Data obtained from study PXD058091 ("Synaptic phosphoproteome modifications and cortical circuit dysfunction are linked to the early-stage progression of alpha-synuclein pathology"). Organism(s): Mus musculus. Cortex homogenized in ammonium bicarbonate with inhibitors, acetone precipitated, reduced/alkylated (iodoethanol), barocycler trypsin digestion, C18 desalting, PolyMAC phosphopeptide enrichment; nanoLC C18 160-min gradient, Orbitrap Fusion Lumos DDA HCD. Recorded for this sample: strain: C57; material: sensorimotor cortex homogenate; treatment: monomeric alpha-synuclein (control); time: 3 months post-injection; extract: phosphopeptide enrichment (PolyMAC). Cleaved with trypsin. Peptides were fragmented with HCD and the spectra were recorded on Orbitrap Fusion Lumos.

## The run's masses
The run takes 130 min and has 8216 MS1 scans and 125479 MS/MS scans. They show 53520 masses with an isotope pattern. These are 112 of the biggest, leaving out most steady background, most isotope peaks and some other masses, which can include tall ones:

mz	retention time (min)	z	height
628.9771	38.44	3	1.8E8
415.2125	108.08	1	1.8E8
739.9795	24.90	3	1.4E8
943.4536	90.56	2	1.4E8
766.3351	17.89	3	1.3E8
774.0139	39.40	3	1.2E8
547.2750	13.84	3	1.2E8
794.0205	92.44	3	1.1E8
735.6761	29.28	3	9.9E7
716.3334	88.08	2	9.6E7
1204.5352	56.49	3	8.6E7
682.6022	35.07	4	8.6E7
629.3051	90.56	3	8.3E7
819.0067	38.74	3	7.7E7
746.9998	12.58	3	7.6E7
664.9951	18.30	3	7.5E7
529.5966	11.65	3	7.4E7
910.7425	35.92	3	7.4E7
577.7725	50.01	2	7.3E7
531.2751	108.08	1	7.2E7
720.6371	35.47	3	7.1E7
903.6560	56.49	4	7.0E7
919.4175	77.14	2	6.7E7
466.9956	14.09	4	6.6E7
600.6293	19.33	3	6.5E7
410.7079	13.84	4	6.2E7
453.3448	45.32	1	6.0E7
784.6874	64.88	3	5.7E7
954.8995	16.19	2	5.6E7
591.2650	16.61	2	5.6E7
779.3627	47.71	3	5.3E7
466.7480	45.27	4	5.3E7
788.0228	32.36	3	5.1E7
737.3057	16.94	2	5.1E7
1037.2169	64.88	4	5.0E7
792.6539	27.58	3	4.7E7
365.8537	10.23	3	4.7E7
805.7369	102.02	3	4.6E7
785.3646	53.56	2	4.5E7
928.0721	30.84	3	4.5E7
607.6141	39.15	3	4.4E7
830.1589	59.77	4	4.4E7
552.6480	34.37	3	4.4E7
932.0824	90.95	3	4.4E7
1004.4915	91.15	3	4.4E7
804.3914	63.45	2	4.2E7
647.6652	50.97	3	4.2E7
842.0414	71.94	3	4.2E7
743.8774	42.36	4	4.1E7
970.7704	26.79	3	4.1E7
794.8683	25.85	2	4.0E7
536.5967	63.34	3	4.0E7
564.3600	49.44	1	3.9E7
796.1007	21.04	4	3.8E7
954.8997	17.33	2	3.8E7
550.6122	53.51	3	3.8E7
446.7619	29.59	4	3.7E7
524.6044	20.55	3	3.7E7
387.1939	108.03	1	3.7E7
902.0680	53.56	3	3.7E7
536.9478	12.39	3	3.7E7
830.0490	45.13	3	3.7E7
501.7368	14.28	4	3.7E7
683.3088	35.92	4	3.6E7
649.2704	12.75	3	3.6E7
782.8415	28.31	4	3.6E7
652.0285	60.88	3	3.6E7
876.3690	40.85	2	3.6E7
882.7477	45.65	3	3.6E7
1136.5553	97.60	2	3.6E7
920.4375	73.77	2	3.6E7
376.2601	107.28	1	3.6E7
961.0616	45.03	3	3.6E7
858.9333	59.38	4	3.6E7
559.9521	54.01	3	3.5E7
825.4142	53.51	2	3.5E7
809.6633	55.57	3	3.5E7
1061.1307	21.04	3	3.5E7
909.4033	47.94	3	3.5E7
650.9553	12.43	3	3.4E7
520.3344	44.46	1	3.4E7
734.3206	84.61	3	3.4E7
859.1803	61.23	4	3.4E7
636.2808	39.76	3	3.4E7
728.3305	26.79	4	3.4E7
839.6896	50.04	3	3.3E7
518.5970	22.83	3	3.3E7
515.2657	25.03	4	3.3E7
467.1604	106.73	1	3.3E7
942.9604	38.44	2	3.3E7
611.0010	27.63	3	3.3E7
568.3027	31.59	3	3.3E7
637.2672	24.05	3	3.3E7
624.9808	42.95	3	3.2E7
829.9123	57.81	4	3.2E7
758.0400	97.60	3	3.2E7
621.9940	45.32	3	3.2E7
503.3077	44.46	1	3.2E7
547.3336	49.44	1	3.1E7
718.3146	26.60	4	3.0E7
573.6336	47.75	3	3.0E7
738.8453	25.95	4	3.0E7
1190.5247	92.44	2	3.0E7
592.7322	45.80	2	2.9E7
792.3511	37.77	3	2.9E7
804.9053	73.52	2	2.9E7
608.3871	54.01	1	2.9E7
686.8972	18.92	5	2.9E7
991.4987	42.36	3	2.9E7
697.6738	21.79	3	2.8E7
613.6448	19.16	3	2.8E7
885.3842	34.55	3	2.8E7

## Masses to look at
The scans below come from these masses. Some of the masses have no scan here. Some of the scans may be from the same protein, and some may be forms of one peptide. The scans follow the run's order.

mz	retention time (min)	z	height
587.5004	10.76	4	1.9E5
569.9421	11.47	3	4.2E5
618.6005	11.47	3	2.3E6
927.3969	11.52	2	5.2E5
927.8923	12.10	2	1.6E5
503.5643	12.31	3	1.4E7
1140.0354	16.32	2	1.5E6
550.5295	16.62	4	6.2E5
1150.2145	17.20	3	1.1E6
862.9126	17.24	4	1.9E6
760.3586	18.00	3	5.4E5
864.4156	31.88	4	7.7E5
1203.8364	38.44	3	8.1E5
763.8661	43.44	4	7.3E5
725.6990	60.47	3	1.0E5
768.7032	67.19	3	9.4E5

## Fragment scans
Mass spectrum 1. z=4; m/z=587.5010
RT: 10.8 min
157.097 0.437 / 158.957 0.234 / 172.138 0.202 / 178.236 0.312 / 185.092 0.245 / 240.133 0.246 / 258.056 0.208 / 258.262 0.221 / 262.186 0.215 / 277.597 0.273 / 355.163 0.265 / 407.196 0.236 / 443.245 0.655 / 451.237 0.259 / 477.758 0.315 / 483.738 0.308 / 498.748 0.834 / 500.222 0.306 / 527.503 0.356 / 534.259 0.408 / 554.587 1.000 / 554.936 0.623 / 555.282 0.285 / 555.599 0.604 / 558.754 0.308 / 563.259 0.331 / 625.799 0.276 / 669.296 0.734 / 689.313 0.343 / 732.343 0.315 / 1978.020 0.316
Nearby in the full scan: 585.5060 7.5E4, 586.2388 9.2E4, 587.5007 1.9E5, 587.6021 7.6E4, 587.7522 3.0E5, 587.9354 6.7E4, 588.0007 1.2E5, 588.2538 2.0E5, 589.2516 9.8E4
Best match: none found

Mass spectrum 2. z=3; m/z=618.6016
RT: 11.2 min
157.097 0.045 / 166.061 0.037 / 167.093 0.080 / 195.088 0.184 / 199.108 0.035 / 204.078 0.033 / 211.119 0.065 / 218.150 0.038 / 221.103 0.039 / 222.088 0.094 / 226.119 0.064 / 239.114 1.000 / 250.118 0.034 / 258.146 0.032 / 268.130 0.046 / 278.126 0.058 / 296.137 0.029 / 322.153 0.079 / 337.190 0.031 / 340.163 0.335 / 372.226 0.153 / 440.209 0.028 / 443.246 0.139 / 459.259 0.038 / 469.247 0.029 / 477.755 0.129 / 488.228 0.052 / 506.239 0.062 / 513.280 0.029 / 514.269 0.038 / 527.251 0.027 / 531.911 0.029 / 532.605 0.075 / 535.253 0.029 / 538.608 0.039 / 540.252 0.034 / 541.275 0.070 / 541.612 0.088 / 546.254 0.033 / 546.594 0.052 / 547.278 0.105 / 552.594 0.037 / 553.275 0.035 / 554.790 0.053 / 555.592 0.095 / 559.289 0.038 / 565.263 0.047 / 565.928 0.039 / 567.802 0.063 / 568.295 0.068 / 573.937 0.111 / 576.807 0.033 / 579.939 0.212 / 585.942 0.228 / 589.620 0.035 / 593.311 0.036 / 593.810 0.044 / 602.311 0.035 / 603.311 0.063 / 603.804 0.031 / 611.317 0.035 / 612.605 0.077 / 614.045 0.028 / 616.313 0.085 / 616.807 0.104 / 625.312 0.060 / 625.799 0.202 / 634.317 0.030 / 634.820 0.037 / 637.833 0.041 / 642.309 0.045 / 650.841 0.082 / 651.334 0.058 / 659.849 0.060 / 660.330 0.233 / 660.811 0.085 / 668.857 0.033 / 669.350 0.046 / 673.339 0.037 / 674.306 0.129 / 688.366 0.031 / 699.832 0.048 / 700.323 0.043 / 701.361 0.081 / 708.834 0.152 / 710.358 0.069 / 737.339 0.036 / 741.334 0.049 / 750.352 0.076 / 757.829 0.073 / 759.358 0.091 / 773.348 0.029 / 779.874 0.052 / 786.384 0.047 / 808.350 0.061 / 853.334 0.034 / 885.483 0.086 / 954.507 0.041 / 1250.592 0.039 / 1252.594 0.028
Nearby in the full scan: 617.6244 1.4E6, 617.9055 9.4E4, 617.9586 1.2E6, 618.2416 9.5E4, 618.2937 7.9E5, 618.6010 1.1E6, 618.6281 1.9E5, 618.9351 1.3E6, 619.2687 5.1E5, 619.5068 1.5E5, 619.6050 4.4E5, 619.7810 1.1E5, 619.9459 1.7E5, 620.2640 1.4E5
Best match: THTPS[Phospho]PTS[Phospho]PKSNSPQK
Posterior probability: 99%
Also possible: none
Source protein: Adenylyl cyclase-associated protein 2 (Cap2, Q9CYT6)
Identified fragments: y3 at 372.226 | y4 at 459.259 | y6 at 660.330 | y8 at 885.483 | y8²⁺ at 443.246 | y11 at 1250.592 | y11²⁺ at 625.799 | y13²⁺ at 757.829 | y14²⁺ at 808.350 | b2 at 239.114 | b3 at 340.163 | y2-NH3 at 258.146 | y6-H2O at 642.309 | y9-H3PO4 at 954.507 | y9-H3PO4²⁺ at 477.755 | y11-H3PO4²⁺ at 576.807 | y13-H3PO4²⁺ at 708.834 | y14-H3PO4²⁺ at 759.358 | b2-H2O at 221.103 | b3-H2O at 322.153 | b5-H3PO4 at 506.239 | b14-H3PO4²⁺ at 741.334 | a2 at 211.119 | parent-H3PO4³⁺ at 585.942 | parent-H2O³⁺ at 612.605 | int TP at 199.108 | int PQ at 226.119 | int PKSNSP at 611.317

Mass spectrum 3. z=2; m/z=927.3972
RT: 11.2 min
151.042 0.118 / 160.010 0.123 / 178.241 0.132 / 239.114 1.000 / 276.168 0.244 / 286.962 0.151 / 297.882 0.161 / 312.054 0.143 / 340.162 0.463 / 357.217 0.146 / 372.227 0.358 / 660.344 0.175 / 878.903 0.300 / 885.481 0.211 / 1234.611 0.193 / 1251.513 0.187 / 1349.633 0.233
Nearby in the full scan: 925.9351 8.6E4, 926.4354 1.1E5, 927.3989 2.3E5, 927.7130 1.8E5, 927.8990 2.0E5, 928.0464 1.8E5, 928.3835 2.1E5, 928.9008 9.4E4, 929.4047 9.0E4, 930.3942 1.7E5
Same neutral mass as scan 2, in a different charge state and at about the same time. Recurring here: scan 2's b2, b3, y3, y6 and y8.
Best match: THTPS[Phospho]PTS[Phospho]PKSNSPQK
Posterior probability: 70%
Also possible: THTPSPT[Phospho]S[Phospho]PKSNSPQK - 10%
Source protein: Adenylyl cyclase-associated protein 2 (Cap2, Q9CYT6), if the peptide is right
Identified fragments for the first candidate: y3 at 372.227 | y6 at 660.344 | y8 at 885.481 | b2 at 239.114 | b3 at 340.162

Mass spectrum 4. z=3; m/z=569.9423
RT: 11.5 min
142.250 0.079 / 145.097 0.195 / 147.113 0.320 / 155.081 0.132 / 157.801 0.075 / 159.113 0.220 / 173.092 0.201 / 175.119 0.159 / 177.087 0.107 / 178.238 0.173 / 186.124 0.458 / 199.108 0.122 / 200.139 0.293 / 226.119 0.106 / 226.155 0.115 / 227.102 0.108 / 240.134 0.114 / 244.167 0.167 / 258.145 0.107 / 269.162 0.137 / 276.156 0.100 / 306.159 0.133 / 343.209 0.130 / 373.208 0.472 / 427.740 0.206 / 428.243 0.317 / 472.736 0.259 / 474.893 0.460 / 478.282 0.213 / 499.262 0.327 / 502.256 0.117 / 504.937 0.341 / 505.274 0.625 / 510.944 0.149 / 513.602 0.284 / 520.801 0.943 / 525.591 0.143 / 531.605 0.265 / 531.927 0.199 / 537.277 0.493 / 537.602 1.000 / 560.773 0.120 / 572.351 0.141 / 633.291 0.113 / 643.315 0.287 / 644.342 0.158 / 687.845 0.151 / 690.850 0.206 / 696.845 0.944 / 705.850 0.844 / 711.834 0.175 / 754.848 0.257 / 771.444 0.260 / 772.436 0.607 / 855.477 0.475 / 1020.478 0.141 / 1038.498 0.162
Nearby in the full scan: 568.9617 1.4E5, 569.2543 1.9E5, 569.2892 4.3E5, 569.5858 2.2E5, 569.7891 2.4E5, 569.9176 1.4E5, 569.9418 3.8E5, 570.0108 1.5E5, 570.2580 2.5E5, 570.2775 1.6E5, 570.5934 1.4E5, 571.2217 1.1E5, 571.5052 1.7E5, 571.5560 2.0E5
Best match: AKGSTSS[Phospho]TRLHEPEK
Posterior probability: 30%
Also possible: AKGS[Phospho]TSSTRLHEPEK - 30%; AKGST[Phospho]SSTRLHEPEK - 15%; AKGSTS[Phospho]STRLHEPEK - 10%
Source protein: Tyrosine-protein phosphatase non-receptor type substrate 1 (Sirpa, P97797)
Identified fragments for the first candidate: y1 at 147.113 | y2 at 276.156 | y3 at 373.208 | y4 at 502.256 | y8²⁺ at 505.274 | y13²⁺ at 754.848 | b2 at 200.139 | y2-H2O at 258.145 | y13-H3PO4²⁺ at 705.850 | b3-NH3 at 240.134 | parent-H3PO4³⁺ at 537.277

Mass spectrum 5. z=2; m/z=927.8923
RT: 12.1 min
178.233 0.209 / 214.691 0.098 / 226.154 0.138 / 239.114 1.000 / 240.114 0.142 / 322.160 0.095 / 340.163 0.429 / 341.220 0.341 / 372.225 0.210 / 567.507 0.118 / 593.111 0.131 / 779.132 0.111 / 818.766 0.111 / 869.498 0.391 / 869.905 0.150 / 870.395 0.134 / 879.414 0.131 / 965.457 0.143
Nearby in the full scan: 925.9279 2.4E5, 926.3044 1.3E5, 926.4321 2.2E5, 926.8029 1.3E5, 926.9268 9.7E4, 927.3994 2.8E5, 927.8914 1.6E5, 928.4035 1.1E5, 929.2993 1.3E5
Best match: THTPS[Phospho]PTSPKSNS[Phospho]PQK with an M+1 precursor
Posterior probability: 15%
Also possible: THTPSPTS[Phospho]PKSNS[Phospho]PQK with an M+1 precursor - 15%
Source protein: Adenylyl cyclase-associated protein 2 (Cap2, Q9CYT6), if the peptide is right
Identified fragments for the first candidate: y3 at 372.225 | y8 at 965.457 | b2 at 239.114 | b3 at 340.163 | int PK at 226.154

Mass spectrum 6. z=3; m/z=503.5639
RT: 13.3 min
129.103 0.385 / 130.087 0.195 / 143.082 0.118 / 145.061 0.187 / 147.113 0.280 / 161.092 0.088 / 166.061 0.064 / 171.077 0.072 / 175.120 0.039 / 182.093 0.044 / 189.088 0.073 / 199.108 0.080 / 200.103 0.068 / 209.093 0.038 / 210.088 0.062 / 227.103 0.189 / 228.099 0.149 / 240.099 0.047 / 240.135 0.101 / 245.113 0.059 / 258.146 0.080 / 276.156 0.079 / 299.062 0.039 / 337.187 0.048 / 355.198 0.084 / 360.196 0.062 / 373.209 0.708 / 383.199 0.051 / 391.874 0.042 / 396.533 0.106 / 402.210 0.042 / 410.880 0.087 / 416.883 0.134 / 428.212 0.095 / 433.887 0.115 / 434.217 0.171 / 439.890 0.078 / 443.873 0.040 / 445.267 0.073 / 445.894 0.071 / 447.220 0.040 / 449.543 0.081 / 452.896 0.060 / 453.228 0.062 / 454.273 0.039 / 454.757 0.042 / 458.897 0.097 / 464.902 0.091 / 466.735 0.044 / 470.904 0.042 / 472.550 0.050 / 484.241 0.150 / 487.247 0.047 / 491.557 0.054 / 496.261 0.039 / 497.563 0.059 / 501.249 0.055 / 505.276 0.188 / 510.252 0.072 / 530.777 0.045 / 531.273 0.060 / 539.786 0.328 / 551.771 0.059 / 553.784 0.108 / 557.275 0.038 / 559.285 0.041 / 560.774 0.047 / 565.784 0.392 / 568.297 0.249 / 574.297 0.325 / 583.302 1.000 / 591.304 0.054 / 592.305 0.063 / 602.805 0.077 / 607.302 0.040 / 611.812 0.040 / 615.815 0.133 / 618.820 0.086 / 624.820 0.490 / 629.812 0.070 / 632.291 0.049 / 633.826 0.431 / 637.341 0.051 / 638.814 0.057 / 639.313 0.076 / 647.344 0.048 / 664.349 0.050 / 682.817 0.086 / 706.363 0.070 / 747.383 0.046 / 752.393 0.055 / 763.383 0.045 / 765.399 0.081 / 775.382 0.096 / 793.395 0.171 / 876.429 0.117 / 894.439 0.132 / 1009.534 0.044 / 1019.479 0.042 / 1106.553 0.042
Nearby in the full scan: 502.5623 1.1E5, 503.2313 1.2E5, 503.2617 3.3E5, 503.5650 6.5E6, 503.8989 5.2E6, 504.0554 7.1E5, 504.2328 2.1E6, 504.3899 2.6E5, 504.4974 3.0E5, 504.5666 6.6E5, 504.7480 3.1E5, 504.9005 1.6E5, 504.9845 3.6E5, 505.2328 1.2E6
Best match: GSTSS[Phospho]TRLHEPEK
Posterior probability: 95%
Also possible: none
Source protein: Tyrosine-protein phosphatase non-receptor type substrate 1 (Sirpa, P97797)
Identified fragments: y1 at 147.113 | y2 at 276.156 | y3 at 373.209 | y5 at 639.313 | y6 at 752.393 | y7²⁺ at 454.757 | y8 at 1009.534 | y8²⁺ at 505.276 | y10²⁺ at 632.291 | y11²⁺ at 682.817 | b2 at 145.061 | y1-H2O at 129.103 | y1-NH3 at 130.087 | y2-H2O at 258.146 | y3-H2O at 355.198 | y4-H2O at 484.241 | y9-H3PO4²⁺ at 539.786 | y10-H3PO4²⁺ at 583.302 | y11-H3PO4²⁺ at 633.826 | b3-H2O at 228.099 | parent-H3PO4³⁺ at 470.904 | parent-H2O³⁺ at 497.563

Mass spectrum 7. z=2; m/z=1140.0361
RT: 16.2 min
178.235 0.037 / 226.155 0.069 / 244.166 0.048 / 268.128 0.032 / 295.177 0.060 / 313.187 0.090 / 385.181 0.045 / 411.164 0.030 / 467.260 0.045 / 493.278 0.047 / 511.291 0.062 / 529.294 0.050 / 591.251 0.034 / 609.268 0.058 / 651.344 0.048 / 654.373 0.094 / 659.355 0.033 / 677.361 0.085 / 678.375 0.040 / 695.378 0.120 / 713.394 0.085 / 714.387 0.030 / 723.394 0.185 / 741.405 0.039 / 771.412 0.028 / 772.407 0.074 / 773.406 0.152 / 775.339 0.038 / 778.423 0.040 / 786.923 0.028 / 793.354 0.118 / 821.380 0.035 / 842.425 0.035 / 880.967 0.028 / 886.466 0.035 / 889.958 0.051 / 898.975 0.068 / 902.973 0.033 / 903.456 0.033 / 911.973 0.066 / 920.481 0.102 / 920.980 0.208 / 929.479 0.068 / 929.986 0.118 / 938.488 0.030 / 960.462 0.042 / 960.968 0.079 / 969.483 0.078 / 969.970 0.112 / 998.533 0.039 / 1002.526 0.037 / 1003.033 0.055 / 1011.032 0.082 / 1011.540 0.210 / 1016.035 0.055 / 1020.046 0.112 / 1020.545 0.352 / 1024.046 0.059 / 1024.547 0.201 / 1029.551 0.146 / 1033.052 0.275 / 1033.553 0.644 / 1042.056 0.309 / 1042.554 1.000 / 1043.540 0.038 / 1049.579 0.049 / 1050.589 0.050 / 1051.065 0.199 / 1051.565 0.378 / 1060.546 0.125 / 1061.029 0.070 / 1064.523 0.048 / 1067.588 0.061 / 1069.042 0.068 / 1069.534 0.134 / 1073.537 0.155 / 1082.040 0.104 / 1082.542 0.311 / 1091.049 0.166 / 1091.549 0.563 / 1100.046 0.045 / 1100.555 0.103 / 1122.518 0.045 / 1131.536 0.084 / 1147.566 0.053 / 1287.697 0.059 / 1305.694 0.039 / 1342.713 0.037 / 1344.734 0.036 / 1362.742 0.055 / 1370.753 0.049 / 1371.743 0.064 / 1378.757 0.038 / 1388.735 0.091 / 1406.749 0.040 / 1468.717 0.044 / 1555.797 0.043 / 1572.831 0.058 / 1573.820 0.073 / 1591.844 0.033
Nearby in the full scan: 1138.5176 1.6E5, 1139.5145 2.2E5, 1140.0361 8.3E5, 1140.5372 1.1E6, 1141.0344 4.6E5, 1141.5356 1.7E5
Best match: AQGQIRSPTKTHT[Phospho]PSPTS[Phospho]PK
Posterior probability: 70%
Also possible: AQGQIRS[Phospho]PTKTHTPSPTS[Phospho]PK - 10%; AQGQIRSPTKT[Phospho]HTPSPTS[Phospho]PK - 5%; AQGQIRSPTKTHTPS[Phospho]PTS[Phospho]PK - 5%
Source protein: Adenylyl cyclase-associated protein 2 (Cap2, Q9CYT6)
Identified fragments for the first candidate: y2 at 244.166 | y3 at 411.164 | y5 at 609.268 | y7 at 793.354 | b4 at 385.181 | b6 at 654.373 | b7 at 741.405 | b10 at 1067.588 | b12 at 1305.694 | y2-H2O at 226.155 | y3-H3PO4 at 313.187 | y5-H3PO4 at 511.291 | y5-H2O at 591.251 | y7-H3PO4 at 695.378 | y7-H2O at 775.339 | y15-H3PO4²⁺ at 842.425 | b7-H2O at 723.394 | b10-H2O at 1049.579 | b10-NH3 at 1050.589 | b12-H2O at 1287.697 | b13-H3PO4 at 1388.735 | b13-H2O at 1468.717 | b15-H3PO4 at 1572.831 | b15-H3PO4²⁺ at 786.923 | b18-H3PO4²⁺ at 969.483 | parent-H3PO4²⁺ at 1091.049 | parent-NH3²⁺ at 1131.536

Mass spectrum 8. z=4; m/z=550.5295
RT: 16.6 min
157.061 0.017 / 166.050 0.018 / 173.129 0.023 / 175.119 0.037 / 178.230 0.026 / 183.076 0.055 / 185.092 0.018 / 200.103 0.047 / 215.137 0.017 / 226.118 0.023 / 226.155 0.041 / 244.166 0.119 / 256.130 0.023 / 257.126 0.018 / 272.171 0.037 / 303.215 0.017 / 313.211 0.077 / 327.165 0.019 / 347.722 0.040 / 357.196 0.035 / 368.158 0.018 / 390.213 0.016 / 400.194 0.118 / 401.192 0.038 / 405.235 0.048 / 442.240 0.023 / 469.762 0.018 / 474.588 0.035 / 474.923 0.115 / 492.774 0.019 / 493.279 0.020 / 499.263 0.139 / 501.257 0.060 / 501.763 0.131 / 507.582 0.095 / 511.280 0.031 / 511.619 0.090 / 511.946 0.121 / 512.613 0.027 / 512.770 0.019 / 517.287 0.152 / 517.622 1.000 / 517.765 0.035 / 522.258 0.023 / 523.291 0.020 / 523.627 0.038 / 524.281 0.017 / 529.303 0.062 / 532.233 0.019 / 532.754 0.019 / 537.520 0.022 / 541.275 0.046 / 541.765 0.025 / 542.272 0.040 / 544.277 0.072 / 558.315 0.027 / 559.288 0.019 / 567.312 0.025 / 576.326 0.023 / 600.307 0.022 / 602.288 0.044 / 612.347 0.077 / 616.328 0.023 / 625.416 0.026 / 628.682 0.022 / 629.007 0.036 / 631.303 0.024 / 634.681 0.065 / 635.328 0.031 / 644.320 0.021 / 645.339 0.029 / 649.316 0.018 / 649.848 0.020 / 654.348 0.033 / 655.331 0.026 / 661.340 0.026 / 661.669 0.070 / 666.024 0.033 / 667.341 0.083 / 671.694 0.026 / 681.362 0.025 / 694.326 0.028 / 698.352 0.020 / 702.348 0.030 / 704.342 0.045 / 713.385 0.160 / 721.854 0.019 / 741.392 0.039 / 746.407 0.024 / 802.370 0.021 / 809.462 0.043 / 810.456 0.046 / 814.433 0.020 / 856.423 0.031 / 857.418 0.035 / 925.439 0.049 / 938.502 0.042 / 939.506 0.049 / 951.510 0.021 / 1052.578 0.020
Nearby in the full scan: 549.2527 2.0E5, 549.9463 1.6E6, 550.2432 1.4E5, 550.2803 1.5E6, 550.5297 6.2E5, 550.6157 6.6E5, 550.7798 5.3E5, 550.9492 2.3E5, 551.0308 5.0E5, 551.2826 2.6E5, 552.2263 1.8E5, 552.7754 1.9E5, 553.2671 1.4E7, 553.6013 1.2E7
Best match: AQGQIRSPTKT[Phospho]HTPSPTSPK
Posterior probability: 75%
Also possible: AQGQIRSPTKTHT[Phospho]PSPTSPK - 20%
Source protein: Adenylyl cyclase-associated protein 2 (Cap2, Q9CYT6)
Identified fragments for the first candidate: y2 at 244.166 | y5 at 529.303 | y6 at 616.328 | y7 at 713.385 | y7²⁺ at 357.196 | y8 at 814.433 | y18³⁺ at 667.341 | b2 at 200.103 | b3 at 257.126 | b7 at 741.392 | b9 at 939.506 | y2-H2O at 226.155 | y5-H2O at 511.280 | y10-H3PO4²⁺ at 517.765 | y18-H3PO4²⁺ at 951.510 | b2-NH3 at 183.076 | b4-NH3 at 368.158

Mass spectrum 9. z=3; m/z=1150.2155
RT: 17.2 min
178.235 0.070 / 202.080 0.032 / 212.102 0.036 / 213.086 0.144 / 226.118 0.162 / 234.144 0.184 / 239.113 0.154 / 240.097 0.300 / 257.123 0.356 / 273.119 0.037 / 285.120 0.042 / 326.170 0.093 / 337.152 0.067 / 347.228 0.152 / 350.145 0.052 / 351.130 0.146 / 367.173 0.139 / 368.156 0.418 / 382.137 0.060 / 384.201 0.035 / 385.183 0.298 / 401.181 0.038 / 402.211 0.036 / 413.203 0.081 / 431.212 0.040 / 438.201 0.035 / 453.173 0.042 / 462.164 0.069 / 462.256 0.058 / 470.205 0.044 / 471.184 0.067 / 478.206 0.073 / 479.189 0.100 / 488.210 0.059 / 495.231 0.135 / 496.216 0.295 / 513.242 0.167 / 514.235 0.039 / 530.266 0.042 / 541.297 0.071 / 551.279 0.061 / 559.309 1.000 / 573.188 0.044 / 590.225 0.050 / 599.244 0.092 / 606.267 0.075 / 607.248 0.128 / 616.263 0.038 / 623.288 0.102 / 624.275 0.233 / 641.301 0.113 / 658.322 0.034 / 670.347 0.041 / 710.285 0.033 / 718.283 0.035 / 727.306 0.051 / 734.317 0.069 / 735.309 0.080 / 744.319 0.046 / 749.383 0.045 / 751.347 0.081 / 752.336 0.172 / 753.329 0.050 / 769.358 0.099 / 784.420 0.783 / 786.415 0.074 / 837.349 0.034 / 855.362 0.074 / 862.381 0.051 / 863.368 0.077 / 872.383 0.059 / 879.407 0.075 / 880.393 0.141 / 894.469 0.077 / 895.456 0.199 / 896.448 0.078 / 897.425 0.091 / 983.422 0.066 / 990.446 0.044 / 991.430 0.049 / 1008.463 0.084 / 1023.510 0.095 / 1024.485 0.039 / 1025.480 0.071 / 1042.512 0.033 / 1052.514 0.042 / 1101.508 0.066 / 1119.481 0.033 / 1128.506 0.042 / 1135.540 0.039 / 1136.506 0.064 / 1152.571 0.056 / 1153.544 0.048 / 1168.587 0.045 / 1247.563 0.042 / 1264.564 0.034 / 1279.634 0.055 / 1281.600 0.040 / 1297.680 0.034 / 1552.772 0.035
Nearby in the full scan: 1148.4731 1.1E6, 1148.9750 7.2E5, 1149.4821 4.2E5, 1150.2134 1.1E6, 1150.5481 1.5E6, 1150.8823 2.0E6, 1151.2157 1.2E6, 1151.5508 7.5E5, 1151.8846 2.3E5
Best match: GSASNAQQQQQQQQQQQQQQQQQPQPDLSK
Posterior probability: 90%
Also possible: none
Source protein: Glucocorticoid receptor (Nr3c1, P06537)
Identified fragments: y2 at 234.144 | y3 at 347.228 | y4 at 462.256 | y5 at 559.309 | y7 at 784.420 | y10 at 1168.587 | y13 at 1552.772 | b6 at 488.210 | b7 at 616.263 | b8 at 744.319 | b9 at 872.383 | b11 at 1128.506 | y5-H2O at 541.297 | y6-NH3 at 670.347 | y7-NH3²⁺ at 384.201 | y8-H2O at 894.469 | y8-NH3 at 895.456 | y9-NH3 at 1023.510 | y11-NH3 at 1279.634 | y17-NH3²⁺ at 1024.485 | b4-H2O at 285.120 | b6-H2O at 470.205 | b6-NH3 at 471.184 | b7-NH3 at 599.244 | b8-NH3 at 727.306 | b9-NH3 at 855.362 | b10-NH3 at 983.422 | int ASN at 273.119 | int PDL at 326.170 | int QQQ at 385.183 | int PDLS at 413.203 | int PQPD at 438.201 | int QQQQ at 513.242 | int PQPDL at 551.279

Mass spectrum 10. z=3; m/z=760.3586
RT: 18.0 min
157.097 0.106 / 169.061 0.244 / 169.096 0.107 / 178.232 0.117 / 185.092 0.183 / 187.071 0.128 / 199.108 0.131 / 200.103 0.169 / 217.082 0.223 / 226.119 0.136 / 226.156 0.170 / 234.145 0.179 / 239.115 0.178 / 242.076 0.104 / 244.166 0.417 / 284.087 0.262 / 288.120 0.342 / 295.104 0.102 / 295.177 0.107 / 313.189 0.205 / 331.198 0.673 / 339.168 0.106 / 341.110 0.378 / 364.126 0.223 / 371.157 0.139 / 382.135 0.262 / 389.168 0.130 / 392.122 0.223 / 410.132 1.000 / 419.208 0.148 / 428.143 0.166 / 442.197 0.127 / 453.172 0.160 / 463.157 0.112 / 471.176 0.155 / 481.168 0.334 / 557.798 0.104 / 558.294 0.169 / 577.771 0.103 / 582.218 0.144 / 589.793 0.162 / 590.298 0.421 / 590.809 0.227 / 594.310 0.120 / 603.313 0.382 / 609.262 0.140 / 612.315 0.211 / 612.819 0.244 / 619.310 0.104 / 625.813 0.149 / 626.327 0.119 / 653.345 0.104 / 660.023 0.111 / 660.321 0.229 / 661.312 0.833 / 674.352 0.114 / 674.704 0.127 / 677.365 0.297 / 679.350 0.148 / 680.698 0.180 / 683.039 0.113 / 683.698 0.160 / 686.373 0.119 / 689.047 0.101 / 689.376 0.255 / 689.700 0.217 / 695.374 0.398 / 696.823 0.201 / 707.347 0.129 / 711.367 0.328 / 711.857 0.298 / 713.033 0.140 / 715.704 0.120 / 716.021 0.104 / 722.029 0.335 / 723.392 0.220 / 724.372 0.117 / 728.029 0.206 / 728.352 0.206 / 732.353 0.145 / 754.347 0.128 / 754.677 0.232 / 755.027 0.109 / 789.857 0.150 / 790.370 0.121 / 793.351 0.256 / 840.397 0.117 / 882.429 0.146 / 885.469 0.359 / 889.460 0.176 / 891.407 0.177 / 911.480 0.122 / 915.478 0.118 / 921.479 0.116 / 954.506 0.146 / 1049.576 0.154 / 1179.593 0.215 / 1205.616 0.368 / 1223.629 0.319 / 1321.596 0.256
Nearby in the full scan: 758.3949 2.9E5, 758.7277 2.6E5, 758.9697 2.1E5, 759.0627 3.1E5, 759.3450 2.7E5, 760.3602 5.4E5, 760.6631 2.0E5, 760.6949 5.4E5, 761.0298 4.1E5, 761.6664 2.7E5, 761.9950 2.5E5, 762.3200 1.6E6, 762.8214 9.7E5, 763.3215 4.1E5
Best match: AQGQIRSPTKTHT[Phospho]PSPTS[Phospho]PK
Posterior probability: 75%
Also possible: AQGQIRSPTKT[Phospho]HTPSPTS[Phospho]PK - 5%
Source protein: Adenylyl cyclase-associated protein 2 (Cap2, Q9CYT6), if the peptide is right
Identified fragments for the first candidate: y2 at 244.166 | y5 at 609.262 | y7 at 793.351 | y15²⁺ at 891.407 | b2 at 200.103 | b12²⁺ at 653.345 | y2-H2O at 226.156 | y3-H3PO4 at 313.189 | y3-H3PO4²⁺ at 157.097 | y7-H3PO4 at 695.374 | b3-H2O at 239.115 | b7-H2O at 723.392 | b7-NH3 at 724.372 | b9-H2O at 921.479 | b10-H2O at 1049.576 | parent-H2O³⁺ at 754.347 | parent-NH3³⁺ at 754.677

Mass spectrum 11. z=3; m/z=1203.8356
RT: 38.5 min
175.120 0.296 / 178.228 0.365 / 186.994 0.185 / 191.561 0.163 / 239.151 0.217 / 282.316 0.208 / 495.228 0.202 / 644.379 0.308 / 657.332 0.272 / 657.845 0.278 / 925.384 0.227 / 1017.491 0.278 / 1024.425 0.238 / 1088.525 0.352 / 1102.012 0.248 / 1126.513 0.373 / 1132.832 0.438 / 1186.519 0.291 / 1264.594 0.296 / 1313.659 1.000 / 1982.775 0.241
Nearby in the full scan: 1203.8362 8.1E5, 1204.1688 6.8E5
Best match: no reliable match

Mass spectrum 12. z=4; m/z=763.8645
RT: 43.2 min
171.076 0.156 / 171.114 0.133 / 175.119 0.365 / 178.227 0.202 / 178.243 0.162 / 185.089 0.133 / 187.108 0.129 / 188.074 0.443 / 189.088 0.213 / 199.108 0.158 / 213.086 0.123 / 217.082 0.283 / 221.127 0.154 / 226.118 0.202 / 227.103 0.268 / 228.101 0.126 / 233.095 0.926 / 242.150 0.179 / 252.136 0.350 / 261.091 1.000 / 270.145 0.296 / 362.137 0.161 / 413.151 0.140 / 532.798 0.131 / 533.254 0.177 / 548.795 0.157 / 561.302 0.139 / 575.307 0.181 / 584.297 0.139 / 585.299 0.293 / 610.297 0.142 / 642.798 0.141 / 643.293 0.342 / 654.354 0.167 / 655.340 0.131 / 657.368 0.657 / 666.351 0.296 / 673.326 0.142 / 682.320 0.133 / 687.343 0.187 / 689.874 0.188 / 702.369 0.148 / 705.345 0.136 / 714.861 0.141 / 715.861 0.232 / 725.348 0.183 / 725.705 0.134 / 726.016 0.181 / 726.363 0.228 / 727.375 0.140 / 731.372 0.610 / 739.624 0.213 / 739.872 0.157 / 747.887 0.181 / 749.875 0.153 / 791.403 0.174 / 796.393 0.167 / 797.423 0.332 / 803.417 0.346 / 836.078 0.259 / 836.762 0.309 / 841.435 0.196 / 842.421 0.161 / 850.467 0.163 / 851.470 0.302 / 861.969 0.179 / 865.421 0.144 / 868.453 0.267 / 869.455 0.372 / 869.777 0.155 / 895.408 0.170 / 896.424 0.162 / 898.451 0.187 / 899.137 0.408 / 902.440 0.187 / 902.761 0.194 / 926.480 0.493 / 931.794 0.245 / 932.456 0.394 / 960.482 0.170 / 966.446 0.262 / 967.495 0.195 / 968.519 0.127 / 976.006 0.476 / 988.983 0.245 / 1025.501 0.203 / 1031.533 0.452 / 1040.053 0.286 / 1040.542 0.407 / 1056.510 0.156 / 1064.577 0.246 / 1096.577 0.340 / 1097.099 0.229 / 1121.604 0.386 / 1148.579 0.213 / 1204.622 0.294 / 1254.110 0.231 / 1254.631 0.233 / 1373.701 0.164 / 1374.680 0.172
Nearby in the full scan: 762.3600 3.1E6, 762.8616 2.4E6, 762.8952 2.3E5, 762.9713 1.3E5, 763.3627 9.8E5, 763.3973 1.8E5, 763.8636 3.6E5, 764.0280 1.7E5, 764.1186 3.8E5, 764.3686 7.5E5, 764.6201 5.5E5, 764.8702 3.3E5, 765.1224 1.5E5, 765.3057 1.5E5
Best match: none found

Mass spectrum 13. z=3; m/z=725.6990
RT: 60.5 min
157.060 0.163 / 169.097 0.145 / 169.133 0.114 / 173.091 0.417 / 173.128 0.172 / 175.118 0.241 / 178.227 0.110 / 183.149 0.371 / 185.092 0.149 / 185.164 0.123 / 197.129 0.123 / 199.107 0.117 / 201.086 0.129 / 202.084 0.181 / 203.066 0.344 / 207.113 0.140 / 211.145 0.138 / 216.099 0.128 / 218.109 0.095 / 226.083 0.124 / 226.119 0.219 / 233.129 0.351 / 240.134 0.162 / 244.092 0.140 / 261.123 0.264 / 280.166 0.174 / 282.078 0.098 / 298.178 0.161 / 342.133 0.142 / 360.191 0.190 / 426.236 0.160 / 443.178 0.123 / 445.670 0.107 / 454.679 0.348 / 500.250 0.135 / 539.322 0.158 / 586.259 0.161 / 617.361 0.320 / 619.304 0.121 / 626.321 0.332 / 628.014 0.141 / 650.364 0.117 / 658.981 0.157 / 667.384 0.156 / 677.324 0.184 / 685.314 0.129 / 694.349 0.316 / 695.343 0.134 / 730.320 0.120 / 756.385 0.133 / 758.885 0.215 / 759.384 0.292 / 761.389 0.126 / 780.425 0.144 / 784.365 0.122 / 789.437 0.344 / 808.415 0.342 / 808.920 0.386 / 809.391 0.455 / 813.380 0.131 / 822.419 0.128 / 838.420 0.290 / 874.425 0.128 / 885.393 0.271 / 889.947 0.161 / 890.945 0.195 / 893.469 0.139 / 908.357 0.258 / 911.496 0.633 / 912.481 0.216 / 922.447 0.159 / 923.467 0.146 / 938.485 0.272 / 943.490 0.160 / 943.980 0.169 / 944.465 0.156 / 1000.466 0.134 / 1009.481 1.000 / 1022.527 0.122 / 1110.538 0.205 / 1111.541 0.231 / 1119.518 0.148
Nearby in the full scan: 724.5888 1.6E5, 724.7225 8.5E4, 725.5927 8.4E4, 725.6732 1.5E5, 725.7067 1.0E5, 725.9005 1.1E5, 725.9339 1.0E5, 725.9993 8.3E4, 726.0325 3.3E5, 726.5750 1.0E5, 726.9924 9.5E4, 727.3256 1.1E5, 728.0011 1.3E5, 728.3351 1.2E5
Best match: ESLAPPGRDEVPS[Phospho]SLLGRGR with an M+2 precursor
Posterior probability: 35%
Also possible: ESLAPPGRDEVPSS[Phospho]LLGRGR with an M+2 precursor - 10%
Source protein: Glucocorticoid receptor (Nr3c1, P06537), if the peptide is right
Identified fragments for the first candidate: y1 at 175.118 | y9 at 1022.527 | y13²⁺ at 761.389 | y15²⁺ at 838.420 | y17²⁺ at 922.447 | b8 at 808.415 | b9 at 923.467 | y15-H3PO4²⁺ at 789.437 | b15-H3PO4²⁺ at 759.384

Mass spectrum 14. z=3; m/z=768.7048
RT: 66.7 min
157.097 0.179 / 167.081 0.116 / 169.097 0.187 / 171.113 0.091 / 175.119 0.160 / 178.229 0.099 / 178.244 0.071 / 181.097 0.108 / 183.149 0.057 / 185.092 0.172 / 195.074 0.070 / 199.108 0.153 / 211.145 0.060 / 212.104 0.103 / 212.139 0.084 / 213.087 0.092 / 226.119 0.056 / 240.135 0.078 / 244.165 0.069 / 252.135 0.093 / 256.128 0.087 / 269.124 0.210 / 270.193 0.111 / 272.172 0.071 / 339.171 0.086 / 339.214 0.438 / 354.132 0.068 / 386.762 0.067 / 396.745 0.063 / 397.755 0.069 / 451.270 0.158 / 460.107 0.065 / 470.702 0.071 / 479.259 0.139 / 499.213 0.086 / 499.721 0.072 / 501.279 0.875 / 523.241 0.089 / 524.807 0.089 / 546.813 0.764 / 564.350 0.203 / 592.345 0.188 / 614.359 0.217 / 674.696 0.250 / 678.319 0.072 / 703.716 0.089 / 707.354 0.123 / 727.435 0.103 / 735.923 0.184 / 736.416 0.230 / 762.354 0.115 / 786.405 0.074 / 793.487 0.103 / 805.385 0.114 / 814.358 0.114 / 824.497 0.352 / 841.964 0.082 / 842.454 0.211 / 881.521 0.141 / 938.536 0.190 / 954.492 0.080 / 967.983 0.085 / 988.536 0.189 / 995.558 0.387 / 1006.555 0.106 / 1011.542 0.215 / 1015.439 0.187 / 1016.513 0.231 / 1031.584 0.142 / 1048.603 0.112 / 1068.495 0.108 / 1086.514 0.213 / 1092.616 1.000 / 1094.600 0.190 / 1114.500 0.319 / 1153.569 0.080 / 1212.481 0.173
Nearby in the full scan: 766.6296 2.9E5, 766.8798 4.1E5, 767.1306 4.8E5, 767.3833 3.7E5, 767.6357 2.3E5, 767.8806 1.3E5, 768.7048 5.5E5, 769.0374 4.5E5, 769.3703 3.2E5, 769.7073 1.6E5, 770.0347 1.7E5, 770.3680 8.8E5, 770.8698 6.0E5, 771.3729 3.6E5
Best match: RLS[Phospho]PPGGS[Phospho]GSGVPGGGPLLPTAGR
Posterior probability: 55%
Also possible: RLS[Phospho]PPGGSGS[Phospho]GVPGGGPLLPTAGR - 40%
Source protein: Neuroligin-2 (Nlgn2, Q69ZK9)
Identified fragments for the first candidate: y1 at 175.119 | y5 at 501.279 | y6 at 614.359 | y7 at 727.435 | y8 at 824.497 | y9 at 881.521 | y10 at 938.536 | y11 at 995.558 | y12 at 1092.616 | y12²⁺ at 546.813 | b2 at 270.193 | b12 at 1212.481 | b3-H3PO4 at 339.214 | b8-H3PO4 at 814.358 | b11-H3PO4 at 1015.439 | b12-H3PO4 at 1114.500 | b23-H3PO4²⁺ at 1016.513 | int GV at 157.097 | int PT-CO at 171.113 | int PT-H2O at 181.097 | int PL-CO at 183.149 | int PT at 199.108 | int PL at 211.145 | int PGG at 212.104 | int PPG at 252.135 | int PGGG at 269.124 | int PGGGPL at 479.259

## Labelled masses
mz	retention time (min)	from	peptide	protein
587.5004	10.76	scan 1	not assigned	-
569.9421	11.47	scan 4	AKGSTSS[Phospho]TRLHEPEK (site uncertain)	Sirpa
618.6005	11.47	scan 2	THTPS[Phospho]PTS[Phospho]PKSNSPQK	Cap2
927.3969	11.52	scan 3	THTPS[Phospho]PTS[Phospho]PKSNSPQK (uncertain)	Cap2, if the peptide is right
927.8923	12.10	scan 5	THTPS[Phospho]PTSPKSNS[Phospho]PQK with an M+1 precursor (only a guess)	Cap2, if the peptide is right
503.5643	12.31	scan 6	GSTSS[Phospho]TRLHEPEK	Sirpa
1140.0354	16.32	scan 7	AQGQIRSPTKTHT[Phospho]PSPTS[Phospho]PK (site uncertain)	Cap2
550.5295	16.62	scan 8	AQGQIRSPTKT[Phospho]HTPSPTSPK (site uncertain)	Cap2
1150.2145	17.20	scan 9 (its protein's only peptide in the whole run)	GSASNAQQQQQQQQQQQQQQQQQPQPDLSK	Nr3c1 (rests on one peptide)
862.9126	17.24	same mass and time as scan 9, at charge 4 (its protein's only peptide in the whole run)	GSASNAQQQQQQQQQQQQQQQQQPQPDLSK	Nr3c1 (rests on one peptide)
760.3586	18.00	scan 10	AQGQIRSPTKTHT[Phospho]PSPTS[Phospho]PK (uncertain)	Cap2, if the peptide is right
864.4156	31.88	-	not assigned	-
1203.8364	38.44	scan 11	not assigned	-
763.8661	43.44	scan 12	not assigned	-
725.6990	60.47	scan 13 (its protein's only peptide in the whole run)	ESLAPPGRDEVPS[Phospho]SLLGRGR with an M+2 precursor (only a guess)	Nr3c1, if the peptide is right (rests on one peptide)
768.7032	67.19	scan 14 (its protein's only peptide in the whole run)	RLS[Phospho]PPGGS[Phospho]GSGVPGGGPLLPTAGR (site uncertain)	Nlgn2 (rests on one peptide)

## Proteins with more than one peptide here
- Scans 2, 7 and 8: 2 peptides of Adenylyl cyclase-associated protein 2 (Cap2, Q9CYT6). These scans cover residues 294-319 of its 476 residues. Scans 3, 5 and 10 may belong here too.
- Scans 4 and 6: 2 peptides of Tyrosine-protein phosphatase non-receptor type substrate 1 (Sirpa, P97797). These scans cover residues 403-417 of its 513 residues.